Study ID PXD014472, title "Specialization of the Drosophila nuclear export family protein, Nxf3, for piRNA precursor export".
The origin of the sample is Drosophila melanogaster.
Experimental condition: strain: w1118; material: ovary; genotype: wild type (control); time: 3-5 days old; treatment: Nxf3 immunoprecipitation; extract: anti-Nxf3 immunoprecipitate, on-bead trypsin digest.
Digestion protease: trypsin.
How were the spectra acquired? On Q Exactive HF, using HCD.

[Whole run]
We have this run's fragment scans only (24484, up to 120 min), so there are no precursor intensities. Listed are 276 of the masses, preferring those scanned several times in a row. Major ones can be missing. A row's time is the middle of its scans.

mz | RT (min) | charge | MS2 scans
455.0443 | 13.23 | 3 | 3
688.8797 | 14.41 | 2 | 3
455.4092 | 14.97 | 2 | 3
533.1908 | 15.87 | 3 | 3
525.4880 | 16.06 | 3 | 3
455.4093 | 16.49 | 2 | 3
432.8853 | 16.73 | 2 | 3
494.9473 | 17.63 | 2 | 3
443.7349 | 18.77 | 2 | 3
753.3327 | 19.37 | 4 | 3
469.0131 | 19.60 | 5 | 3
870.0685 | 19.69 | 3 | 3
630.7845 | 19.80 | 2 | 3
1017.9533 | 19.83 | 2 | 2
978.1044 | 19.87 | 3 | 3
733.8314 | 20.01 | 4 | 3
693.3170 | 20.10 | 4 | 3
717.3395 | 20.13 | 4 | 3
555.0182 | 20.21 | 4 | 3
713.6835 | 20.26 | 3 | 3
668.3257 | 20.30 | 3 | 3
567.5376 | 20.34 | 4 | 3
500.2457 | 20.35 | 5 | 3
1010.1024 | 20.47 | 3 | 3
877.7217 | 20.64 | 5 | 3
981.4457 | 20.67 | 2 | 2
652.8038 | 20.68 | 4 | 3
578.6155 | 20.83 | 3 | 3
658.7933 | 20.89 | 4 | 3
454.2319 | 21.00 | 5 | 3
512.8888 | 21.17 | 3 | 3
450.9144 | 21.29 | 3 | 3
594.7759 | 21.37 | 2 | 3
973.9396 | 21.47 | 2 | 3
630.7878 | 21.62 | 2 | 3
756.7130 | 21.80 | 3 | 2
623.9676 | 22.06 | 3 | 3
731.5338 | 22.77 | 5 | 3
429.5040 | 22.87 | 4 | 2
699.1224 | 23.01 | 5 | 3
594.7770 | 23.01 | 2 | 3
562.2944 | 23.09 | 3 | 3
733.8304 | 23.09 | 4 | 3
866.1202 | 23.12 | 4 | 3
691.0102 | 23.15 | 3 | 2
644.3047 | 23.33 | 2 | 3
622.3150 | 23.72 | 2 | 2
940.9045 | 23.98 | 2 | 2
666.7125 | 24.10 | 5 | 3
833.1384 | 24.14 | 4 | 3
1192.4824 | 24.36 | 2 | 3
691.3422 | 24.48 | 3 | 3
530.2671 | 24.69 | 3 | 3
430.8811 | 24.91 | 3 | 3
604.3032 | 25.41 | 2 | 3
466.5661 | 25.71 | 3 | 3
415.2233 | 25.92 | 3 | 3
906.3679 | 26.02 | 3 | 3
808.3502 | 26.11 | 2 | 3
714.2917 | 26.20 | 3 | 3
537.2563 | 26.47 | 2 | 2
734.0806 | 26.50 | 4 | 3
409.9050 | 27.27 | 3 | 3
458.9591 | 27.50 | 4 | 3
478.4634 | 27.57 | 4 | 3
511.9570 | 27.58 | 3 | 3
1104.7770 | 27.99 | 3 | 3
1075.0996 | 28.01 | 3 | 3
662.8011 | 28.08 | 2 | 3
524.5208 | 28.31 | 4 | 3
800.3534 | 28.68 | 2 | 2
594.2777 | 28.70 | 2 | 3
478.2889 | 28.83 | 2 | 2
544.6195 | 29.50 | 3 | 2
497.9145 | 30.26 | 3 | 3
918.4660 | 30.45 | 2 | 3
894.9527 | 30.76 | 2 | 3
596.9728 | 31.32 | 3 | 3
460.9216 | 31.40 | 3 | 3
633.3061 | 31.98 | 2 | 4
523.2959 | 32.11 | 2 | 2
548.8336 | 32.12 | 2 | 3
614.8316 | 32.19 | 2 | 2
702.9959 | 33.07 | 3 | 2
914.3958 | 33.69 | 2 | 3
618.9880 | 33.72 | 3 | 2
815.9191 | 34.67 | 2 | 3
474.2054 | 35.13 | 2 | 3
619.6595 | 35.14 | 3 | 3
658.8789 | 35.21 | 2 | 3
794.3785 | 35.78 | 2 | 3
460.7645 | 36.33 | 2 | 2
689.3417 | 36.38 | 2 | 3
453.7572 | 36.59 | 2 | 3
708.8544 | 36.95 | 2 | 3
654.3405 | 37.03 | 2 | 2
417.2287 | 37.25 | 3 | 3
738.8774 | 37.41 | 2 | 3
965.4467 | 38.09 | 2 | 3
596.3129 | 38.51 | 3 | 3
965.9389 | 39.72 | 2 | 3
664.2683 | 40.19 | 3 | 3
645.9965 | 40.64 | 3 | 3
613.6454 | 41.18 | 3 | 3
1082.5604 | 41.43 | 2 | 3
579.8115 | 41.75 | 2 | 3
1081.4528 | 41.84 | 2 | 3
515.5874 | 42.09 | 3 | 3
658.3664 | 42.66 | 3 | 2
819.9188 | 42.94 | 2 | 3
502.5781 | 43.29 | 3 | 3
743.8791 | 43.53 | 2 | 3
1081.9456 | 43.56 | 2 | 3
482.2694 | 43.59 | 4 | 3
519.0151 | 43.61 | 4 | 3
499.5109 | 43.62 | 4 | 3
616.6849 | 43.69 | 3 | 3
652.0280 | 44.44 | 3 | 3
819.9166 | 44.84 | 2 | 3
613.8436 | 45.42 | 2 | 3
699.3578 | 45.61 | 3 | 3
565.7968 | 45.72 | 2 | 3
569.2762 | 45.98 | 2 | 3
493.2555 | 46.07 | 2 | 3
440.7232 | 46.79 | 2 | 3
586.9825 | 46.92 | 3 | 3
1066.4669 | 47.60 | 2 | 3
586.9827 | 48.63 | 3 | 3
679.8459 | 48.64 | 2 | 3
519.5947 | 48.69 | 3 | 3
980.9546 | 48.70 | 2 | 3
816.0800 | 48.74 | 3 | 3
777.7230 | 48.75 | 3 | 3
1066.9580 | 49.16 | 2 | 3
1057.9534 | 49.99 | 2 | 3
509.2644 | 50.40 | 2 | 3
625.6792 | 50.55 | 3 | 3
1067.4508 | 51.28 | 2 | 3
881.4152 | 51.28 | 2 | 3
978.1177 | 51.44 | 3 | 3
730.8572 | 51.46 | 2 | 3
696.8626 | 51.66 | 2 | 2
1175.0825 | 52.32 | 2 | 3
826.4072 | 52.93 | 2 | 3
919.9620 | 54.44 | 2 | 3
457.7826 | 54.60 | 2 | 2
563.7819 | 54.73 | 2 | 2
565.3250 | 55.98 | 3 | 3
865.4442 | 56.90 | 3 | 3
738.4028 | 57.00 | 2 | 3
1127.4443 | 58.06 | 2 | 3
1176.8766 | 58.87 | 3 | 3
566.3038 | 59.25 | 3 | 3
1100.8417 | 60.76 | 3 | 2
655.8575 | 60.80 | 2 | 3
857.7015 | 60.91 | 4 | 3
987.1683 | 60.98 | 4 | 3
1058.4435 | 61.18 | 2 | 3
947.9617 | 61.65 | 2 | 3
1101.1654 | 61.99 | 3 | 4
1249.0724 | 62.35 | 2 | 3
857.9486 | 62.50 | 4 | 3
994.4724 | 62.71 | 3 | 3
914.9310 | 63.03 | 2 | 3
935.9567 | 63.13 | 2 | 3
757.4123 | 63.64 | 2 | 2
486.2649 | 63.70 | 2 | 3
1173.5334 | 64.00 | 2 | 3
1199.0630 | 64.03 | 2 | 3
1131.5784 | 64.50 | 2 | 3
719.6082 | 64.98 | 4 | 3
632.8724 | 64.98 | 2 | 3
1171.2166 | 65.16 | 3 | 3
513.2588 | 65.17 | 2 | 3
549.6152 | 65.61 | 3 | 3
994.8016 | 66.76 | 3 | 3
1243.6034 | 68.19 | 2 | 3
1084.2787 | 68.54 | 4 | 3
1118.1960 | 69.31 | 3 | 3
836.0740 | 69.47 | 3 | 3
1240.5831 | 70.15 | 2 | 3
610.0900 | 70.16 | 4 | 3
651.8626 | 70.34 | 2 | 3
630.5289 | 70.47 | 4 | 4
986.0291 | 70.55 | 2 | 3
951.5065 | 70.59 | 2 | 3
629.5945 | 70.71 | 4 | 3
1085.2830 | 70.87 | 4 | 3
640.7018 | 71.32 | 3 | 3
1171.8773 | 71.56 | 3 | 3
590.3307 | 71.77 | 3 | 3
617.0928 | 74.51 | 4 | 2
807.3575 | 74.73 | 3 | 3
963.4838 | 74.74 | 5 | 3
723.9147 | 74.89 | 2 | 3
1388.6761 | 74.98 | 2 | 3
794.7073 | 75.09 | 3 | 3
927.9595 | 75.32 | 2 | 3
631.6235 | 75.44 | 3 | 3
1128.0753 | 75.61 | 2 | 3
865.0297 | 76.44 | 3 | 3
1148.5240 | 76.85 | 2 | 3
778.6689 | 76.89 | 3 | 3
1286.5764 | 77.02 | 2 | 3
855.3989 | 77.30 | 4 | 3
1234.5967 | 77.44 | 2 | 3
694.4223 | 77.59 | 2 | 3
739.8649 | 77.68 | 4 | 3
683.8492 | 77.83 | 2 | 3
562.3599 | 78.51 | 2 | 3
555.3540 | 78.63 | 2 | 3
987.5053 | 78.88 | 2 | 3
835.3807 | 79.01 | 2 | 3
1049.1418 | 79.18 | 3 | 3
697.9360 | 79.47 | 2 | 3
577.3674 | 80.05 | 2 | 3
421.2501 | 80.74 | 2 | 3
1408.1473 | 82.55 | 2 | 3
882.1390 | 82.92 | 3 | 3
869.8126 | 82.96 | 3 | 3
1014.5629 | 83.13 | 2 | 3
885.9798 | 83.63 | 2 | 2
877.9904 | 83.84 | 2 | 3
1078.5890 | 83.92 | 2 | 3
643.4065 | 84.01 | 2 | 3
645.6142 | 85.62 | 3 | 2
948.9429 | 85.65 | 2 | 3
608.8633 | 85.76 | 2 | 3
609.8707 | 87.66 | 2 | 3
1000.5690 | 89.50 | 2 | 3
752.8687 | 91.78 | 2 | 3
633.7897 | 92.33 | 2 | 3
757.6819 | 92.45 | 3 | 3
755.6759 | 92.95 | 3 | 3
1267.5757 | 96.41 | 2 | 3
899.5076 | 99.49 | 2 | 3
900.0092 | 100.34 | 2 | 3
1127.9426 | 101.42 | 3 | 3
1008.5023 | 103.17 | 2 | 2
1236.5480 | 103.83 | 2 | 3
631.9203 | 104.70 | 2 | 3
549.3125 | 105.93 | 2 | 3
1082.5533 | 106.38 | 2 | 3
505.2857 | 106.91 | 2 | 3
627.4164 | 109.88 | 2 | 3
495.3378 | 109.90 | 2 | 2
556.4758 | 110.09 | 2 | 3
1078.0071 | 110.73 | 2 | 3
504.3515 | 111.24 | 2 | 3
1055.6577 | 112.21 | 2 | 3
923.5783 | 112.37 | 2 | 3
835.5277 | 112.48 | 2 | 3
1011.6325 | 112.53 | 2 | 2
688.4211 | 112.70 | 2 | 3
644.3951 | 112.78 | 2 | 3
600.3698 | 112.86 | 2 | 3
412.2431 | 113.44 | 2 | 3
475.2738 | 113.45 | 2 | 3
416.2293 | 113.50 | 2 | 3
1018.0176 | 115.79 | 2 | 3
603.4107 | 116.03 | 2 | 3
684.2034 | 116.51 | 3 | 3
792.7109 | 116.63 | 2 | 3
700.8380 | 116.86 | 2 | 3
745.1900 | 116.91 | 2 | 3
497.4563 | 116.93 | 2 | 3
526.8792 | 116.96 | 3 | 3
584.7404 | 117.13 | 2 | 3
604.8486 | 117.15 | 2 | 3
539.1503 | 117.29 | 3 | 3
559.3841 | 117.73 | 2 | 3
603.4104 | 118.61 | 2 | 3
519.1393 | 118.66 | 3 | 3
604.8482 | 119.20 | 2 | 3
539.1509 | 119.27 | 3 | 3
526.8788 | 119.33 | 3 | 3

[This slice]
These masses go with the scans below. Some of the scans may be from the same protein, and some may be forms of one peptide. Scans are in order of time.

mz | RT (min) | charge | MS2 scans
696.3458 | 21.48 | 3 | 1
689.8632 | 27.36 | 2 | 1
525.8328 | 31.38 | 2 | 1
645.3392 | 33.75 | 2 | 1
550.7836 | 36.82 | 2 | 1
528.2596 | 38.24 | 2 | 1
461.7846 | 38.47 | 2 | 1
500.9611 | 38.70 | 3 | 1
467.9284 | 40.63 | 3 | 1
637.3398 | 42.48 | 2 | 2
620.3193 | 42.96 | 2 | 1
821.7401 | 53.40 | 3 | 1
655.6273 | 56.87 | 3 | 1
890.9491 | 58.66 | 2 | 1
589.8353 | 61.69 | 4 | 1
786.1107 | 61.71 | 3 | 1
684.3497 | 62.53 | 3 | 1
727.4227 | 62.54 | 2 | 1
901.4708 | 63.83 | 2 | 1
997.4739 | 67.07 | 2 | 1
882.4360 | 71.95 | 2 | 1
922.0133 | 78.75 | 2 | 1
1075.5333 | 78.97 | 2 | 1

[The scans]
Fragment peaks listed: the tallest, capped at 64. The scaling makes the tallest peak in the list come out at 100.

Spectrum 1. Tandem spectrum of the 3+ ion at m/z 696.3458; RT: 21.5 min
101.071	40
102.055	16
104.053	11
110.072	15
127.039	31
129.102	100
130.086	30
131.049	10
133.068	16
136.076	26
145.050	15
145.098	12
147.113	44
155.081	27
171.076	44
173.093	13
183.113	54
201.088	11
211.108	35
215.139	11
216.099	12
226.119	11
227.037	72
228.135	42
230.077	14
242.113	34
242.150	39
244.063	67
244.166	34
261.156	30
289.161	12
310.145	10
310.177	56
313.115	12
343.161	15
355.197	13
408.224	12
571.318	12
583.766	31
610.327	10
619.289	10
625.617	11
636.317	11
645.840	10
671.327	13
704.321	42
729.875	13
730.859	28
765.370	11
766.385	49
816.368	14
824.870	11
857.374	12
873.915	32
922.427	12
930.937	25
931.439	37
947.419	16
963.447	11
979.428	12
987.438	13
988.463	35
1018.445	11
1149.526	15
Assignment: no confident match

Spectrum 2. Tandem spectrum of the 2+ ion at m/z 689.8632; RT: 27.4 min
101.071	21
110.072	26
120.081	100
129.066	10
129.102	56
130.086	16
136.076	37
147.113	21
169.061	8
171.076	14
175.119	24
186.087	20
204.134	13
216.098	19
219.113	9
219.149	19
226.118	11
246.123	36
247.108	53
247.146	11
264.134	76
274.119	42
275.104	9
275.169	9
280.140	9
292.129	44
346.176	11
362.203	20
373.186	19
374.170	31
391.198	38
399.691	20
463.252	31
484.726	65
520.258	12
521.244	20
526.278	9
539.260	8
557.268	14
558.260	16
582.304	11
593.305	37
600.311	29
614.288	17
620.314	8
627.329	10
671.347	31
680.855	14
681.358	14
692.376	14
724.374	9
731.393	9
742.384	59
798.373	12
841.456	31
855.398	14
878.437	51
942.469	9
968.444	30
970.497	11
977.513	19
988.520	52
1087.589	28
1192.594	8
Assignment: QYVFVAAHTSAGK
ID confidence: near certain
Assignments: 120.08 -> imm F | 264.13 -> a2 | 742.38 -> y8 | 129.10 -> y1-H2O | 988.52 -> y10 | 292.13 -> b2 | 274.12 -> b2-H2O | 391.20 -> b3 | 136.08 -> imm Y | 671.35 -> y7 | 374.17 -> b3-NH3 | 841.46 -> y9 | 463.25 -> y5 | 600.31 -> y6 | 1087.59 -> y11 | 110.07 -> imm H | 147.11 -> y1 | 101.07 -> a1 | 521.24 -> b4-NH3 | 362.20 -> y4 | 219.15 -> internal-VF-CO | 216.10 -> internal-SAG | 373.19 -> b3-H2O | 130.09 -> y1-NH3 | 681.36 -> parent-H2O²⁺ 13C | 680.86 -> parent-H2O²⁺ | 204.13 -> y2 | 520.26 -> b4-H2O | 247.15 -> internal-VF | 582.30 -> y6-H2O | 129.07 -> internal-AG | 275.17 -> y3 | 724.37 -> y8-H2O | 275.10 -> b2-NH3 | 280.14 -> internal-AAH | 620.31 -> b5-NH3

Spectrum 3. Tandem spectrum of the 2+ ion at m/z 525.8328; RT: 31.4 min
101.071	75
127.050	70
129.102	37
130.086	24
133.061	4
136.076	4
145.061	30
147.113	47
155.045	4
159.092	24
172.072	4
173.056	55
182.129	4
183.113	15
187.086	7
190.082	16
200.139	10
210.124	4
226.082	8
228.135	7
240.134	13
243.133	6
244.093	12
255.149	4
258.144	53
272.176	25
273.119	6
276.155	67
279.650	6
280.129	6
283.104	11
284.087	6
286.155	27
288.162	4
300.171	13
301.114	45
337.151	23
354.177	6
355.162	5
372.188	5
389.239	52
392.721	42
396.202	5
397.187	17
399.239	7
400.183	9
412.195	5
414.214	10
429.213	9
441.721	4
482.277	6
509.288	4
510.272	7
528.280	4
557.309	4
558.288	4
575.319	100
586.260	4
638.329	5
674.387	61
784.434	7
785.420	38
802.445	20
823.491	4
Assignment: KVYVISTLK
ID confidence: very likely
Assignments: 147.11 -> y1 | 129.10 -> y1-H2O | 272.18 -> y5-H2O²⁺ | 130.09 -> y1-NH3 | 823.49 -> y7 | 136.08 -> imm Y

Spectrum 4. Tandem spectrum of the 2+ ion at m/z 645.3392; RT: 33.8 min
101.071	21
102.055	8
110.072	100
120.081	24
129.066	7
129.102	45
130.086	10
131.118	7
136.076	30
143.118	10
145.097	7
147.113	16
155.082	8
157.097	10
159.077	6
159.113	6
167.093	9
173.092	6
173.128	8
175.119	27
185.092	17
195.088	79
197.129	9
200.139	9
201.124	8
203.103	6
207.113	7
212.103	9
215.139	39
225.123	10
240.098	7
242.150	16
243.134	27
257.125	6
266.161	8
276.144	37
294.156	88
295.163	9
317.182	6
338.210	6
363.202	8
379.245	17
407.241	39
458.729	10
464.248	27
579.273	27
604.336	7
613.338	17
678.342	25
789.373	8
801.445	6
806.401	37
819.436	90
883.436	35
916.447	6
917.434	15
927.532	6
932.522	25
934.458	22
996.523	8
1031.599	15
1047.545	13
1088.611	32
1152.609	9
Assignment: HGVIPLSTYM(+15.99)R
ID confidence: near certain
Assignments: 110.07 -> imm H | 819.44 -> y7-CH4SO | 294.16 -> b3 | 195.09 -> b2 | 407.24 -> b4 | 276.14 -> b3-H2O | 883.44 -> y7 | 1088.61 -> y10-CH4SO | 136.08 -> imm Y | 175.12 -> y1 | 932.52 -> y8-CH4SO | 613.34 -> parent-CH4SO²⁺ | 379.25 -> a4 | 167.09 -> a2 | 1152.61 -> y10 | 266.16 -> a3 | 996.52 -> y8

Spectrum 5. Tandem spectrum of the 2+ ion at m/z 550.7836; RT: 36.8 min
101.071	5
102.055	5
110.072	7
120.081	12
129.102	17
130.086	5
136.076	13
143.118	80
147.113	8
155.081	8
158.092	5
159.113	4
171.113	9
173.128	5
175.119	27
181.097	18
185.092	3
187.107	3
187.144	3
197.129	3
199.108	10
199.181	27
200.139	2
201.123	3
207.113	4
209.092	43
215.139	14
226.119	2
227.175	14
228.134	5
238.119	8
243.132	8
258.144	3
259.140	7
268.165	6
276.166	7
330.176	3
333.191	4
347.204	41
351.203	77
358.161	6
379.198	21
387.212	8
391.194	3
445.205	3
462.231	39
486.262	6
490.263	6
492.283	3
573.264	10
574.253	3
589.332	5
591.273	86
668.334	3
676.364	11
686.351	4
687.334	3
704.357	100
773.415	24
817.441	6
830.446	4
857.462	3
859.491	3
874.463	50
Assignment: EPGLLEDATR
ID confidence: near certain
Assignments: 704.36 -> y6 | 591.27 -> y5 | 143.12 -> internal-GL-CO | 874.46 -> y8 | 209.09 -> b2-H2O | 347.20 -> y3 | 462.23 -> y4 | 175.12 -> y1 | 379.20 -> b4-H2O | 215.14 -> internal-LE-CO | 573.26 -> y5-H2O | 199.11 -> a2 | 171.11 -> internal-GL | 243.13 -> internal-LE | 155.08 -> internal-PG | 259.14 -> y2-NH3 | 276.17 -> y2 | 817.44 -> y7 | 486.26 -> y9²⁺ | 268.17 -> internal-PGL | 358.16 -> internal-LED | 158.09 -> y1-NH3 | 102.06 -> a1 | 686.35 -> y6-H2O | 574.25 -> y5-NH3 | 330.18 -> y3-NH3 | 492.28 -> b5-H2O | 445.21 -> y4-NH3 | 687.33 -> y6-NH3
Probably mixed in: LITPSVVSER/2 at m/z 550.82, with 227.18 -> b2 | 391.19 -> y3 | 490.26 -> y4 | 589.33 -> y5 | 676.36 -> y6 | 773.42 -> y7

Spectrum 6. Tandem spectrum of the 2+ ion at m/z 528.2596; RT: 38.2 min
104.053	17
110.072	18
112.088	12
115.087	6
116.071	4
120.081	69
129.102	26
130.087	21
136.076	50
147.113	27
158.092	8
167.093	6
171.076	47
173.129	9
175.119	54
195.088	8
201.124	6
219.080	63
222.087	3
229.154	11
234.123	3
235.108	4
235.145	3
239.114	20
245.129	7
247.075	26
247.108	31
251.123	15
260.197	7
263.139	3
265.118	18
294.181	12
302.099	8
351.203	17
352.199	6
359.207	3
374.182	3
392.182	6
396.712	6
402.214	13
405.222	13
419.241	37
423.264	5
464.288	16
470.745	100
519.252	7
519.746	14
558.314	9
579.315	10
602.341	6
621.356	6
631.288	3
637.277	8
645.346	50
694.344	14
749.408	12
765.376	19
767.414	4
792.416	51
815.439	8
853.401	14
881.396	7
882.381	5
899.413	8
Assignment: DMFSRPFR
ID confidence: toss-up
Assignments: 470.75 -> y7²⁺ | 120.08 -> imm F | 219.08 -> a2 | 175.12 -> y1 | 792.42 -> y6-NH3 | 645.35 -> y5-NH3 | 419.24 -> y3 | 247.08 -> b2 | 104.05 -> imm M | 519.75 -> parent-NH3²⁺ | 853.40 -> a7 | 405.22 -> y6²⁺ | 402.21 -> y3-NH3 | 112.09 -> imm R-NH3 | 558.31 -> y4-NH3 | 637.28 -> b5 | 158.09 -> y1-NH3 | 881.40 -> b7 | 519.25 -> parent-H2O²⁺ | 245.13 -> internal-PF | 396.71 -> y6-NH3²⁺ | 235.11 -> internal-FS

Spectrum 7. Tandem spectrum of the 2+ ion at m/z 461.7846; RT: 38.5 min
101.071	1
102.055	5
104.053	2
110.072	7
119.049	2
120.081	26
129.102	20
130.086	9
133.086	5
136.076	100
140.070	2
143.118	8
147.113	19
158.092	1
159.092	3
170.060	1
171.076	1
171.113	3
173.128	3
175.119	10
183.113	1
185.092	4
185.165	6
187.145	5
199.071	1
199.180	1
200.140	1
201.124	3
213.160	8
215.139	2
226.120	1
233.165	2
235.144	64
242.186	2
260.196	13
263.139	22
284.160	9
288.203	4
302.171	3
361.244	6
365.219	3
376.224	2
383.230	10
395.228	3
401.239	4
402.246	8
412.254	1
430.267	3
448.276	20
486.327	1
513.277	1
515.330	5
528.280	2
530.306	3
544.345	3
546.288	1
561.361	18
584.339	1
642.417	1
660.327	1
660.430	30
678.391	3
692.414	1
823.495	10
Assignment: VYVISTLK
ID confidence: near certain
Assignments: 136.08 -> imm Y | 235.14 -> a2 | 660.43 -> y6 | 263.14 -> b2 | 129.10 -> y1-H2O | 448.28 -> y4 | 147.11 -> y1 | 561.36 -> y5 | 260.20 -> y2 | 823.50 -> y7 | 284.16 -> internal-IST-H2O | 130.09 -> y1-NH3 | 213.16 -> internal-VI | 185.17 -> internal-VI-CO | 361.24 -> y3 | 187.15 -> internal-TL-CO | 401.24 -> internal-VIST | 173.13 -> internal-IS-CO | 302.17 -> internal-IST | 430.27 -> y4-H2O | 201.12 -> internal-IS | 376.22 -> internal-YVI | 215.14 -> internal-TL | 242.19 -> y2-H2O | 642.42 -> y6-H2O | 183.11 -> internal-IS-H2O | 412.25 -> y7²⁺

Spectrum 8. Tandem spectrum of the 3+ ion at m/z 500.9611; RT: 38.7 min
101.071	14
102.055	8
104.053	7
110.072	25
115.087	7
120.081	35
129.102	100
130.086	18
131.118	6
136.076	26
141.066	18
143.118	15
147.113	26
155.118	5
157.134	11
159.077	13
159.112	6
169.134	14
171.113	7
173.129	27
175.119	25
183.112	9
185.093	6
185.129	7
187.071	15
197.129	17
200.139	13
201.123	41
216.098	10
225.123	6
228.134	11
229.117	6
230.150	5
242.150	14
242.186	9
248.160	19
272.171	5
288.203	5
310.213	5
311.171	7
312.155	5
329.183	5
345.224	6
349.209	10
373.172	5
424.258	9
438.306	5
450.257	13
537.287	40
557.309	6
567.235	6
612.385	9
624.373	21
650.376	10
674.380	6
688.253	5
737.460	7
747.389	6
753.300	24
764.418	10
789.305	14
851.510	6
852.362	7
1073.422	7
Assignment: ADLKPVLNISTTTK
ID confidence: near certain
Assignments: 129.10 -> y1-H2O | 537.29 -> y5 | 147.11 -> y1 | 624.37 -> b6 | 248.16 -> y2 | 130.09 -> y1-NH3 | 187.07 -> b2 | 159.08 -> a2 | 450.26 -> y4 | 349.21 -> y3 | 764.42 -> y7 | 650.38 -> y6 | 424.26 -> internal-PVLN | 737.46 -> b7 | 851.51 -> b8 | 747.39 -> y7-NH3 | 310.21 -> internal-PVL | 438.31 -> internal-LKPV | 230.15 -> y2-H2O

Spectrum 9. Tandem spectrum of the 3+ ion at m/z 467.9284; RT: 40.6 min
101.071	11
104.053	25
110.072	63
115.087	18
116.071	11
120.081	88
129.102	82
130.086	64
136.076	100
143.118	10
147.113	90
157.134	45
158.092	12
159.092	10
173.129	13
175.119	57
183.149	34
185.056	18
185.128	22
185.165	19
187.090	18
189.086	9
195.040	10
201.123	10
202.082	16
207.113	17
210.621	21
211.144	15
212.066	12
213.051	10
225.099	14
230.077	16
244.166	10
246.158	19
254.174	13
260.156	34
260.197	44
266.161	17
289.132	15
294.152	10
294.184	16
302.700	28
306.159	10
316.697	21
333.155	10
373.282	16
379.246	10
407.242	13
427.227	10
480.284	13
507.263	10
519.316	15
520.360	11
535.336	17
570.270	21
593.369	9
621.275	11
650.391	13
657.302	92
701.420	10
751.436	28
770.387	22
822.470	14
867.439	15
Assignment: KHGVIPLSTYMR
ID confidence: near certain
Assignments: 136.08 -> imm Y | 657.30 -> y5 | 110.07 -> imm H | 175.12 -> y1 | 104.05 -> imm M | 770.39 -> y6 | 316.70 -> b6²⁺ | 570.27 -> y4 | 535.34 -> b5 | 266.16 -> b2 | 289.13 -> y2-NH3 | 867.44 -> y7 | 407.24 -> internal-HGVI | 158.09 -> y1-NH3 | 306.16 -> y2

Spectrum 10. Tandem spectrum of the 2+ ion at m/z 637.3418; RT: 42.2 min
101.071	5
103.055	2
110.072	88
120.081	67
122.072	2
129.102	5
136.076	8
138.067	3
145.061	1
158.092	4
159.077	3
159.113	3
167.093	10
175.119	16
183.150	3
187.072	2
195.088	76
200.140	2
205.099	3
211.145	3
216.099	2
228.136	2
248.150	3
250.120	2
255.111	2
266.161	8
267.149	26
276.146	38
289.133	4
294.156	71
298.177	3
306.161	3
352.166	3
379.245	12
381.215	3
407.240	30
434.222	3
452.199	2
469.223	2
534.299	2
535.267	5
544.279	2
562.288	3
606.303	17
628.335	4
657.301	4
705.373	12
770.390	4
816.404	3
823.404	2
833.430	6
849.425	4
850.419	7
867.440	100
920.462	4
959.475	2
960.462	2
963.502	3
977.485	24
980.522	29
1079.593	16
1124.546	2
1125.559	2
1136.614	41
Relative to scan 4, this peptide measures about 15.99 Da lighter. The peaks in common include that scan's b2, b3, b4 and y1. Shifted by that mass: that scan's y7 to 867.44, y8 to 980.52, y10 to 1136.61.
Assignment: HGVIPLSTYMR
ID confidence: near certain
Assignments: 867.44 -> y7 | 110.07 -> imm H | 195.09 -> b2 | 294.16 -> b3 | 1136.61 -> y10 | 276.15 -> b3-H2O | 407.24 -> b4 | 980.52 -> y8 | 1079.59 -> y9 | 175.12 -> y1 | 379.25 -> a4 | 167.09 -> a2 | 266.16 -> a3 | 136.08 -> imm Y | 850.42 -> y7-NH3 | 657.30 -> y5 | 289.13 -> y2-NH3 | 770.39 -> y6 | 628.34 -> parent-H2O²⁺ | 849.43 -> y7-H2O | 158.09 -> y1-NH3 | 298.18 -> internal-PLS | 211.15 -> internal-IP | 434.22 -> y7²⁺ | 562.29 -> internal-PLSTY | 306.16 -> y2 | 963.50 -> y8-NH3 | 183.15 -> internal-IP-CO | 469.22 -> y3 | 452.20 -> y3-NH3
Probably mixed in: FFGSQVATQMR/2 at m/z 636.32, with 352.17 -> b3 | 535.27 -> y4 | 606.30 -> y5 | 705.37 -> y6 | 833.43 -> y7 | 920.46 -> y8 | 977.49 -> y9 | 1124.55 -> y10

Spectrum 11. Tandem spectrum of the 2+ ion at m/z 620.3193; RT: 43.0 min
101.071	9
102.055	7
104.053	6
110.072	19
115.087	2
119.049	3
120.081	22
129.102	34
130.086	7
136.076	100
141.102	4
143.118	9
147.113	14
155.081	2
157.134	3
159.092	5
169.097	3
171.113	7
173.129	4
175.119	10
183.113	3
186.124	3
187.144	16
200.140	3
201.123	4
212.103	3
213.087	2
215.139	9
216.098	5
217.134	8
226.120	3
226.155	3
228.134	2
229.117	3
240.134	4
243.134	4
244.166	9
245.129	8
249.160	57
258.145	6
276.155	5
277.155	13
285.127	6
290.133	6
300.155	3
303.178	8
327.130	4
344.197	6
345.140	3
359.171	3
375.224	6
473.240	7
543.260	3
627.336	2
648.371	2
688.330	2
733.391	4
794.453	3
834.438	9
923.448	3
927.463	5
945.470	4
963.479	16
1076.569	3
Assignment: YLETNPFVEK
ID confidence: near certain
Assignments: 136.08 -> imm Y | 249.16 -> a2 | 129.10 -> y1-H2O | 120.08 -> imm F | 963.48 -> y8 | 147.11 -> y1 | 277.16 -> b2 | 834.44 -> y7 | 215.14 -> internal-LE-CO | 245.13 -> internal-PF | 217.13 -> internal-PF-CO | 130.09 -> y1-NH3 | 473.24 -> y8-H2O²⁺ | 102.06 -> imm E | 375.22 -> y3 | 344.20 -> internal-PFV | 258.15 -> y2-H2O | 276.16 -> y2 | 216.10 -> internal-TN | 945.47 -> y8-H2O | 201.12 -> internal-VE-CO | 733.39 -> y6 | 243.13 -> internal-LE | 327.13 -> internal-ETN-H2O | 1076.57 -> y9 | 212.10 -> internal-NP | 359.17 -> internal-NPF | 345.14 -> internal-ETN | 229.12 -> internal-VE

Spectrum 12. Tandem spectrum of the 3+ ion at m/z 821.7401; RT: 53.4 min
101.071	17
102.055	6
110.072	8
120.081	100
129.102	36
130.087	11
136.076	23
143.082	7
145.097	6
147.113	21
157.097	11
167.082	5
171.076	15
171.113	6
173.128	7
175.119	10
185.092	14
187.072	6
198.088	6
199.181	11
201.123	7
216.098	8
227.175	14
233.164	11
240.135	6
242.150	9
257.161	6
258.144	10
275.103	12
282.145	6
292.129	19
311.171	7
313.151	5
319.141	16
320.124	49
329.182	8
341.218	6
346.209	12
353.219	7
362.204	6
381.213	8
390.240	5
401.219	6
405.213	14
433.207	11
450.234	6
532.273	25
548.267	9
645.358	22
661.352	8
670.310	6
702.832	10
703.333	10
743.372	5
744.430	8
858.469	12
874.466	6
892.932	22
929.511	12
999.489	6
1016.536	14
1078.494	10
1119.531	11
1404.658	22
Assignment: LLYAMSPPSVPQTEYHTFPER
ID confidence: very likely
Assignments: 120.08 -> imm F | 136.08 -> imm Y | 892.93 -> y15²⁺ | 1404.66 -> y11 | 101.07 -> imm Q | 227.18 -> b2 | 199.18 -> a2 | 703.33 -> y11²⁺ 13C | 175.12 -> y1 | 702.83 -> y11²⁺ | 1078.49 -> y8 | 110.07 -> imm H | 381.21 -> internal-PPSV | 102.06 -> imm E | 282.15 -> internal-SPP | 401.22 -> y3 | 390.24 -> b3

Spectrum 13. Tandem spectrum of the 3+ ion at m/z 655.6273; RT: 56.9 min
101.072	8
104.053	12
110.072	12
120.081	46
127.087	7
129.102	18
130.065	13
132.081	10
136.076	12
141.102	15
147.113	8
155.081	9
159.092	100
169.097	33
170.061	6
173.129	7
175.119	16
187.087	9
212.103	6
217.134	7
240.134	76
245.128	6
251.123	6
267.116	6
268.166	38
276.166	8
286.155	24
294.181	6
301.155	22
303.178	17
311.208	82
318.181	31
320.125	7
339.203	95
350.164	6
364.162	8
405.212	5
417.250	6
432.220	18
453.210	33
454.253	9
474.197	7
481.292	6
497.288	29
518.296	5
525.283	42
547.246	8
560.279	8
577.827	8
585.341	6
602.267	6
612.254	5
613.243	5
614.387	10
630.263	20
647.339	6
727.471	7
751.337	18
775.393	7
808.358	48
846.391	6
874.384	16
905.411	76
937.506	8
Assignment: GSHSNFPFWPGGFDEQR
ID confidence: near certain
Assignments: 159.09 -> imm W | 905.41 -> y8 | 808.36 -> y7 | 120.08 -> imm F | 453.21 -> y8²⁺ | 630.26 -> b6 | 432.22 -> y3 | 751.34 -> y6 | 303.18 -> y2 | 175.12 -> y1 | 874.38 -> b8 | 110.07 -> imm H | 101.07 -> imm Q | 364.16 -> b7²⁺ | 547.25 -> y4 | 474.20 -> internal-PGGFD | 320.13 -> internal-GFD | 602.27 -> a6 | 212.10 -> internal-PGG | 846.39 -> a8 | 612.25 -> b6-H2O

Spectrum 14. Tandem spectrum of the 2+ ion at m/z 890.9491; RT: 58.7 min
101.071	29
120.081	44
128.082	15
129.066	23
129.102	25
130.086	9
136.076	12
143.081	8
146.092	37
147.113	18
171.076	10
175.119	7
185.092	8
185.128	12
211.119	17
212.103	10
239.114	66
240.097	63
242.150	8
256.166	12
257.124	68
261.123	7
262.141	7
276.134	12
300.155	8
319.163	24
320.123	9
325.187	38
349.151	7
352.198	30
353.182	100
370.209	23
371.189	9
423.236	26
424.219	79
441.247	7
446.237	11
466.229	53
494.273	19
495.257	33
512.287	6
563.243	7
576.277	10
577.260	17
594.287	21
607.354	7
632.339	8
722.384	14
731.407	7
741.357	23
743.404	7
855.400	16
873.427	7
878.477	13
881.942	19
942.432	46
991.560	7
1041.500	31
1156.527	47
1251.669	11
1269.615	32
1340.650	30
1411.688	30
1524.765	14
Assignment: QQIAALDVSNFQFGDK
ID confidence: near certain
Assignments: 353.18 -> b3-NH3 | 424.22 -> b4-NH3 | 257.12 -> b2 | 239.11 -> b2-H2O | 240.10 -> b2-NH3 | 466.23 -> y4 | 1156.53 -> y10 | 942.43 -> y8 | 120.08 -> imm F | 495.26 -> b5-NH3 | 1269.62 -> y11 | 1041.50 -> y9 | 1411.69 -> y13 | 352.20 -> b3-H2O | 1340.65 -> y12 | 101.07 -> a1 | 423.24 -> b4-H2O | 129.10 -> y1-H2O | 319.16 -> y3 | 741.36 -> y6 | 370.21 -> b3 | 594.29 -> y5 | 881.94 -> parent-H2O²⁺ | 494.27 -> b5-H2O | 147.11 -> y1 | 577.26 -> y5-NH3 | 855.40 -> y7 | 722.38 -> b7-H2O | 1524.77 -> y14 | 185.13 -> internal-IA | 256.17 -> internal-IAA | 276.13 -> internal-FQ | 576.28 -> y5-H2O | 130.09 -> y1-NH3 | 320.12 -> internal-FGD | 300.16 -> internal-ALD | 242.15 -> internal-QI | 143.08 -> internal-AA | 349.15 -> internal-SNF | 441.25 -> b4 | 607.35 -> b6-H2O | 262.14 -> y2 | 512.29 -> b5

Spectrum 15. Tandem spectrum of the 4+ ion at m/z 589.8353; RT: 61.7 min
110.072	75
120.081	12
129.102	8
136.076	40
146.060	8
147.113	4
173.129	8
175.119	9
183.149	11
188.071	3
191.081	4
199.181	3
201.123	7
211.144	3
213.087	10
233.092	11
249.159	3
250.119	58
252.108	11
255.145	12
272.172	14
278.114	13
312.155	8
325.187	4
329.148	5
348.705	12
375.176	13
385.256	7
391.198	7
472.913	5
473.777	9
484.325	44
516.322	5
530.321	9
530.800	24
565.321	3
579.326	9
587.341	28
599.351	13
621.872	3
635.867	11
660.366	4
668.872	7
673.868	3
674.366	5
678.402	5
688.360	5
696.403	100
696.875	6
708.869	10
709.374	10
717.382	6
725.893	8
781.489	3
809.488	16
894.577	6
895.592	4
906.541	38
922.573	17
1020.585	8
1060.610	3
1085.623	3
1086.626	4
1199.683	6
Assignment: NYILRPELSLHNPLPDVLPR
ID confidence: near certain
Assignments: 696.40 -> y6 | 110.07 -> imm H | 250.12 -> a2 | 484.33 -> y4 | 136.08 -> imm Y | 906.54 -> y8 | 809.49 -> y7 | 272.17 -> y2 | 278.11 -> b2 | 599.35 -> y5 | 348.71 -> y6²⁺ | 255.15 -> y2-NH3 | 252.11 -> internal-HN | 635.87 -> y11²⁺ | 183.15 -> internal-PL-CO | 213.09 -> internal-PD | 579.33 -> y10²⁺ | 175.12 -> y1 | 1020.59 -> y9 | 312.16 -> internal-PDV | 725.89 -> b12²⁺ | 173.13 -> internal-LS-CO | 668.87 -> b11²⁺ | 385.26 -> y3 | 391.20 -> b3 | 201.12 -> internal-LS | 1199.68 -> b10 | 717.38 -> b12-NH3²⁺ | 325.19 -> internal-NPL | 211.14 -> internal-PL

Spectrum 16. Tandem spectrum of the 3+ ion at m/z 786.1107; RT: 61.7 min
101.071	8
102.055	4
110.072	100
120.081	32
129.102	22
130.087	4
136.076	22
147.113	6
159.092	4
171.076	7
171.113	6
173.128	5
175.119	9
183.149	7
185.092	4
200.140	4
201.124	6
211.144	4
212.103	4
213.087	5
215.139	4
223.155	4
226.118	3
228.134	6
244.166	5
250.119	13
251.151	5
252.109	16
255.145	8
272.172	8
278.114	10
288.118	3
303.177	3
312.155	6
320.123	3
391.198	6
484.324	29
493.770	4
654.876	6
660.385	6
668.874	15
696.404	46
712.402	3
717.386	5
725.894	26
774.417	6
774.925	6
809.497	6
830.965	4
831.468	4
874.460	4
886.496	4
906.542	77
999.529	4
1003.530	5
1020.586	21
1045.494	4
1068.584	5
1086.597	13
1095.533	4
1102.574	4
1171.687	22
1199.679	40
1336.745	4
Same neutral mass as scan 15, at another charge and at about the same time. Recurring here: scan 15's b12²⁺, y1, y2, y4, y6, y7, y8 and y9.
Assignment: NYILRPELSLHNPLPDVLPR
ID confidence: near certain
Assignments: 110.07 -> imm H | 906.54 -> y8 | 696.40 -> y6 | 1199.68 -> b10 | 484.32 -> y4 | 725.89 -> b12²⁺ | 136.08 -> imm Y | 1171.69 -> a10 | 1020.59 -> y9 | 252.11 -> internal-HN | 668.87 -> b11²⁺ | 250.12 -> a2 | 1086.60 -> b9 | 278.11 -> b2 | 175.12 -> y1 | 255.15 -> y2-NH3 | 272.17 -> y2 | 183.15 -> internal-PL-CO | 660.39 -> b5 | 774.93 -> b13²⁺ 13C | 809.50 -> y7 | 391.20 -> b3 | 201.12 -> internal-LS | 312.16 -> internal-PDV | 774.42 -> b13²⁺ | 251.15 -> internal-LH | 717.39 -> b12-NH3²⁺ | 173.13 -> internal-LS-CO | 1068.58 -> b9-H2O | 213.09 -> internal-PD | 211.14 -> internal-PL | 102.06 -> imm E | 831.47 -> b14²⁺ 13C | 212.10 -> internal-NP | 1336.75 -> b11 | 223.16 -> internal-LH-CO | 185.09 -> internal-PD-CO | 830.97 -> b14²⁺

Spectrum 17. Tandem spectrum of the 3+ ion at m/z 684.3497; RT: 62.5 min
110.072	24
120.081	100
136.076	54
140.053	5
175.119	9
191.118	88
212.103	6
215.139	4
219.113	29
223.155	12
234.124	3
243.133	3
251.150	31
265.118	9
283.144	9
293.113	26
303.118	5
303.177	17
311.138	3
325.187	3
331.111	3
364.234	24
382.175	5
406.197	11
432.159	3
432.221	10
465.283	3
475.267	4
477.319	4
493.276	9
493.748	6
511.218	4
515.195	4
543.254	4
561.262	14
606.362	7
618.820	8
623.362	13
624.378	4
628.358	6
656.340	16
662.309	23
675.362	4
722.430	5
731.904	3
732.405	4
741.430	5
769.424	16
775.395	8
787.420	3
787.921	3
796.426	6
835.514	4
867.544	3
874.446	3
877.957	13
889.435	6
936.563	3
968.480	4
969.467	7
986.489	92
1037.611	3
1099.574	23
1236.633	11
Assignment: MNM(+15.99)ILVNKSDLLTEEQR at M+1
ID confidence: toss-up
Also possible: M(+15.99)NMILVNKSDLLTEEQR at M+1 (long shot)
Assignments (best match): 662.31 -> y5 | 303.18 -> y2 | 561.26 -> y4 | 432.22 -> y3 | 175.12 -> y1 | 775.40 -> y6 | 493.75 -> y8-NH3²⁺ | 543.25 -> y4-H2O

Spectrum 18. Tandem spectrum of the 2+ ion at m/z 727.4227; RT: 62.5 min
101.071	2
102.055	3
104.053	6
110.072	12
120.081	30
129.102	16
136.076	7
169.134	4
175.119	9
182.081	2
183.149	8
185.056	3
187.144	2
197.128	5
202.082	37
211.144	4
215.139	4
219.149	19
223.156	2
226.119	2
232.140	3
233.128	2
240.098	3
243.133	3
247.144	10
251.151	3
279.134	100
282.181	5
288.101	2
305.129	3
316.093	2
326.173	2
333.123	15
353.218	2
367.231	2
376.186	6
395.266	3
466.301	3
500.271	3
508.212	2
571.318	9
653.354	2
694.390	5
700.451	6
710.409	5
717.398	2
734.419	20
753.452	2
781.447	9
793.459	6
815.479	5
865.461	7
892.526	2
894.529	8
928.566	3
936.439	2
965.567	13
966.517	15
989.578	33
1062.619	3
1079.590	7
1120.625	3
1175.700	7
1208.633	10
Assignment: KLEEPIALAPIPY
ID confidence: near certain
Assignments: 279.13 -> y2 | 965.57 -> b9 | 781.45 -> b7 | 894.53 -> b8 | 136.08 -> imm Y | 1175.70 -> b11 | 710.41 -> b6 | 282.18 -> internal-PIA | 500.27 -> b4 | 466.30 -> internal-PIALA | 102.06 -> imm E | 1062.62 -> b10 | 395.27 -> internal-PIAL | 753.45 -> a7 | 353.22 -> b3-H2O | 182.08 -> y1

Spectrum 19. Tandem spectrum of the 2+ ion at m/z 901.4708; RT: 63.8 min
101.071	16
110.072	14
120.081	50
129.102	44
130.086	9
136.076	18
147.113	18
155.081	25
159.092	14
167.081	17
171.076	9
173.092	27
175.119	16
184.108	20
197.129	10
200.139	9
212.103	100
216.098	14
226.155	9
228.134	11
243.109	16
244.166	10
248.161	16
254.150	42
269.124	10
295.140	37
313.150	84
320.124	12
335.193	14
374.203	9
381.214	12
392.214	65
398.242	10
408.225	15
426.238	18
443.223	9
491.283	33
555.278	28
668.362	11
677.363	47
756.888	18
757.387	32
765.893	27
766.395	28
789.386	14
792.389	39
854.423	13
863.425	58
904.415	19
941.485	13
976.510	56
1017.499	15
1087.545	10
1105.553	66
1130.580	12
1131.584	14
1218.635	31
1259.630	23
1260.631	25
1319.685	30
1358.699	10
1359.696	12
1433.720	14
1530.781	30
Assignment: ATVPNTLELADWVGSTK
ID confidence: near certain
Assignments: 212.10 -> internal-PN | 313.15 -> internal-PNT | 1105.55 -> y10 | 392.21 -> y4 | 863.43 -> y8 | 976.51 -> y9 | 677.36 -> y6 | 129.10 -> y1-H2O | 254.15 -> b3-H2O | 792.39 -> y7 | 295.14 -> internal-PNT-H2O | 491.28 -> y5 | 757.39 -> y14-NH3²⁺ | 1218.64 -> y11 | 1530.78 -> y14 | 1319.69 -> y12 | 555.28 -> internal-PNTLE | 766.40 -> y14²⁺ 13C | 173.09 -> b2 | 765.89 -> y14²⁺ | 155.08 -> b2-H2O | 184.11 -> internal-PN-CO | 426.24 -> internal-PNTL | 756.89 -> y14-H2O²⁺ | 147.11 -> y1 | 248.16 -> y2 | 1433.72 -> y13 | 335.19 -> y3 | 159.09 -> imm W | 216.10 -> internal-NT | 668.36 -> internal-PNTLEL | 197.13 -> internal-VP | 1087.55 -> y10-H2O | 244.17 -> a3 | 130.09 -> y1-NH3 | 374.20 -> y4-H2O

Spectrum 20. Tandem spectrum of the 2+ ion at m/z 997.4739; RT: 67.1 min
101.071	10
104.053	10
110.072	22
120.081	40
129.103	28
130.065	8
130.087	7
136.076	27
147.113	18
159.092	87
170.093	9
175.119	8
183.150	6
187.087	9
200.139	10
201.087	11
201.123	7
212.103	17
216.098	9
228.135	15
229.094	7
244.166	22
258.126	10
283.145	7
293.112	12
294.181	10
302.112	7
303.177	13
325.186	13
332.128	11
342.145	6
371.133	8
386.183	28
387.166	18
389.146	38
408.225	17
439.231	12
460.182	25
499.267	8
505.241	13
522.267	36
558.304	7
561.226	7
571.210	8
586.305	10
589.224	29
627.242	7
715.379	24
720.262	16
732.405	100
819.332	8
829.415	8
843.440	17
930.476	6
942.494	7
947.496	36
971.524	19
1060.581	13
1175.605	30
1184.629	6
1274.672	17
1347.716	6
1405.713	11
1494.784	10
Assignment: SDWAEMVDISQPINNFK
ID confidence: near certain
Assignments: 732.41 -> y6 | 159.09 -> imm W | 120.08 -> imm F | 389.15 -> b3 | 522.27 -> y4 | 947.50 -> y8 | 1175.61 -> y10 | 589.22 -> b5 | 129.10 -> y1-H2O | 460.18 -> b4 | 715.38 -> y6-NH3 | 147.11 -> y1 | 387.17 -> internal-WAE | 843.44 -> y7-NH3 | 408.23 -> y3 | 1274.67 -> y11 | 720.26 -> b6 | 228.14 -> internal-IN | 505.24 -> y4-NH3 | 1060.58 -> y9 | 325.19 -> internal-PIN | 439.23 -> internal-PINN | 332.13 -> internal-AEM | 201.09 -> internal-AE | 1405.71 -> y12 | 258.13 -> internal-WA | 294.18 -> y2 | 200.14 -> internal-IN-CO | 101.07 -> imm Q | 104.05 -> imm M | 216.10 -> internal-SQ | 571.21 -> b5-H2O | 371.13 -> b3-H2O | 819.33 -> b7 | 302.11 -> internal-DW | 130.09 -> y1-NH3 | 201.12 -> internal-IS | 229.09 -> internal-NN | 930.48 -> y8-NH3

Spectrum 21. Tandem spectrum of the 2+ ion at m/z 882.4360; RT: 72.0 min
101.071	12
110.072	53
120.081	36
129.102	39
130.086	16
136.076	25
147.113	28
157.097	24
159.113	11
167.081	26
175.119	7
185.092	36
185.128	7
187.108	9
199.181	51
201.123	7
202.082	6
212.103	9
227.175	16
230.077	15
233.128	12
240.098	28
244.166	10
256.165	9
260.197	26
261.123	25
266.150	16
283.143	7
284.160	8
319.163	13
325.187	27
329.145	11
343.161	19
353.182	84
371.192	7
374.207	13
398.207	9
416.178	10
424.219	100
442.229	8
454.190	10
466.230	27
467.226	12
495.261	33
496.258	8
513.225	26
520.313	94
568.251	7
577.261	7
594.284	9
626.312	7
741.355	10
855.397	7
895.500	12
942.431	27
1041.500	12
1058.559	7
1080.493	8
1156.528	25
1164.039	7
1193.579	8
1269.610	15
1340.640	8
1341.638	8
Compared with scan 14, this peptide measures about 17.03 Da lighter. Recurring here: scan 14's y5, y6, y7, y8, y9, y10, y11 and y12. Moved by the same mass: that scan's b2 to 240.10, b3 to 353.18, b4 to 424.22, b5 to 495.26.
Assignment: (-17.03)-QQIAALDVSNFQFGDK
ID confidence: near certain
Assignments: 424.22 -> b4 | 353.18 -> b3 | 129.10 -> y1-H2O | 120.08 -> imm F | 495.26 -> b5 | 240.10 -> b2 | 147.11 -> y1 | 466.23 -> y4 | 325.19 -> a3 | 942.43 -> y8 | 1156.53 -> y10 | 130.09 -> y1-NH3 | 1269.61 -> y11 | 319.16 -> y3 | 1041.50 -> y9 | 101.07 -> imm Q | 159.11 -> internal-VS-CO | 416.18 -> internal-DVSN | 741.36 -> y6 | 187.11 -> internal-VS | 212.10 -> a2 | 256.17 -> internal-IAA | 594.28 -> y5 | 1341.64 -> y12 13C | 1340.64 -> y12 | 855.40 -> y7 | 577.26 -> y5-NH3 | 371.19 -> internal-AALD | 185.13 -> internal-IA | 202.08 -> internal-SN

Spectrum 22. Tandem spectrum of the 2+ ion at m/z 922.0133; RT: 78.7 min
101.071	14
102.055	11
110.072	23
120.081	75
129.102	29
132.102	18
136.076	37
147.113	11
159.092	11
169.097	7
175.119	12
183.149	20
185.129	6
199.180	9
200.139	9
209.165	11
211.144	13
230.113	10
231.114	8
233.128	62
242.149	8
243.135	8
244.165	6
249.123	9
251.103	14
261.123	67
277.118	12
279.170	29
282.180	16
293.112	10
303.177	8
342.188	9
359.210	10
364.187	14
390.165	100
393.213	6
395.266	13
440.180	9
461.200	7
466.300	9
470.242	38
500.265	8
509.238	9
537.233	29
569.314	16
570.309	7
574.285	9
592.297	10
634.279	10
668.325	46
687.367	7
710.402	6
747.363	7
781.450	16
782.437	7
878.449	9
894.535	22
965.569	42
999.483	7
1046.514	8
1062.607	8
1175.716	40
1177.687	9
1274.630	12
Against scan 18, this peptide measures about 389.18 Da heavier. The peaks in common include that scan's b4, b6, b7, b8, b9, b10 and b11. Shifted by that mass: scan 18's y2 to 668.33 (y5 here).
Assignment: KLEEPIALAPIPYEFI
ID confidence: near certain
Assignments: 390.17 -> internal-PYE | 120.08 -> imm F | 668.33 -> y5 | 965.57 -> b9 | 1175.72 -> b11 | 136.08 -> imm Y | 279.17 -> y2 | 537.23 -> internal-PYEF | 894.54 -> b8 | 132.10 -> y1 | 781.45 -> b7 | 282.18 -> internal-PIA | 395.27 -> internal-PIAL | 102.06 -> imm E | 440.18 -> internal-YEF | 466.30 -> internal-PIALA | 878.45 -> y7 | 500.27 -> b4 | 1062.61 -> b10 | 710.40 -> b6

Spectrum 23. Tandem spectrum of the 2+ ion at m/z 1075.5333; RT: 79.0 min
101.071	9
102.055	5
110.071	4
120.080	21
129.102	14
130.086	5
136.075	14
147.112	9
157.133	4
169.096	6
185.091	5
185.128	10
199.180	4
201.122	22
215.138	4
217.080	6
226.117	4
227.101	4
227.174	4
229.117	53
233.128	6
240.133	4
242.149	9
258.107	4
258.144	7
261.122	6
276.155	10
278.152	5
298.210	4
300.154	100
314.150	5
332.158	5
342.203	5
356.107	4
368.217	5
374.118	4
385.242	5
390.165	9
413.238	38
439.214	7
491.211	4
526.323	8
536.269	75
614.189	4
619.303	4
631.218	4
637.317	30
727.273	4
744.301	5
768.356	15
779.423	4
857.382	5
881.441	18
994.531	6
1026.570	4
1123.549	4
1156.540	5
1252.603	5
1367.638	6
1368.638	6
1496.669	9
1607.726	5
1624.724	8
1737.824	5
Assignment: DLALLQEDEEILMTPYEK
ID confidence: near certain
Assignments: 300.15 -> b3 | 536.27 -> y4 | 229.12 -> b2 | 413.24 -> b4 | 637.32 -> y5 | 201.12 -> a2 | 881.44 -> y7 | 768.36 -> y6 | 129.10 -> y1-H2O | 136.08 -> imm Y | 276.16 -> y2 | 185.13 -> internal-LA | 147.11 -> y1 | 1496.67 -> y12 | 390.17 -> internal-PYE | 242.15 -> internal-LQ | 101.07 -> imm Q | 526.32 -> b5 | 1624.72 -> y13 | 258.14 -> y2-H2O | 439.21 -> y3 | 233.13 -> internal-PY-CO | 1368.64 -> y11 13C | 261.12 -> internal-PY | 1367.64 -> y11 | 994.53 -> y8 | 1737.82 -> y14 | 102.06 -> imm E | 130.09 -> y1-NH3 | 1252.60 -> y10 | 385.24 -> a4 | 1607.73 -> y13-NH3 | 1156.54 -> b10 | 227.17 -> internal-LL | 356.11 -> internal-EDE-H2O | 298.21 -> internal-LAL | 157.13 -> internal-LA-CO | 619.30 -> y5-H2O | 199.18 -> internal-LL-CO | 491.21 -> internal-TPYE | 374.12 -> internal-EDE | 258.11 -> internal-QE | 1123.55 -> y9

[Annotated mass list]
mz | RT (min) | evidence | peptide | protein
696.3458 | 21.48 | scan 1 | unknown | -
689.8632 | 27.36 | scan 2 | QYVFVAAHTSAGK | tst
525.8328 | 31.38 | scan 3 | KVYVISTLK | tst
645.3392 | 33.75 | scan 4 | HGVIPLSTYM(+15.99)R | RpL21
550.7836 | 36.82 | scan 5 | EPGLLEDATR | tst
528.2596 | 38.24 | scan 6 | DMFSRPFR (only a guess) | RpL21, if the peptide is right
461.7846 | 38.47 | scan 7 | VYVISTLK | tst
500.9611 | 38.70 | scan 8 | ADLKPVLNISTTTK | tst
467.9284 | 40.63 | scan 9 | KHGVIPLSTYMR | RpL21
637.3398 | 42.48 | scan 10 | HGVIPLSTYMR | RpL21
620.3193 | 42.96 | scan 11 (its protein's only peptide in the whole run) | YLETNPFVEK | Cth (rests on one peptide)
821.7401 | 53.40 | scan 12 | LLYAMSPPSVPQTEYHTFPER | Ns3
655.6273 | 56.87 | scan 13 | GSHSNFPFWPGGFDEQR | tst
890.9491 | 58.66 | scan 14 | QQIAALDVSNFQFGDK | tst
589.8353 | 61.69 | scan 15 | NYILRPELSLHNPLPDVLPR | tst
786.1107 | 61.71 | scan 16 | NYILRPELSLHNPLPDVLPR | tst
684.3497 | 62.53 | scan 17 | MNM(+15.99)ILVNKSDLLTEEQR at M+1 (only a guess) | Ns3, if the peptide is right
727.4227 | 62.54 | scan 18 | KLEEPIALAPIPY | RpL21
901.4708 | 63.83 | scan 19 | ATVPNTLELADWVGSTK | tst
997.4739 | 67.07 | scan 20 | SDWAEMVDISQPINNFK | tst
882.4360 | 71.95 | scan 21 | (-17.03)-QQIAALDVSNFQFGDK | tst
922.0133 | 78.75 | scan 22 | KLEEPIALAPIPYEFI | RpL21
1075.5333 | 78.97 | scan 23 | DLALLQEDEEILMTPYEK | Ns3

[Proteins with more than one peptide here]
- Scans 2, 3, 5, 7, 8, 13, 14, 15, 16, 19, 20 and 21: 10 peptides of Putative helicase Ski2 (tst, Q9BI21). These scans cover residues 15-34, 87-129, 216-229, 233-249, 278-290, 407-423 and 426-434 of its 1197 residues.
- Scans 4, 9, 10, 18 and 22: 4 peptides of Large ribosomal subunit protein eL21 (RpL21, Q9V9M7). These scans cover residues 21-32 and 143-158 of its 159 residues. Scan 6 may belong here too.
- Scans 12 and 23: 2 peptides of Large subunit GTPase 1 homolog (Ns3, Q9W590). These scans cover residues 143-160 and 495-515 of its 606 residues. Scan 17 may belong here too.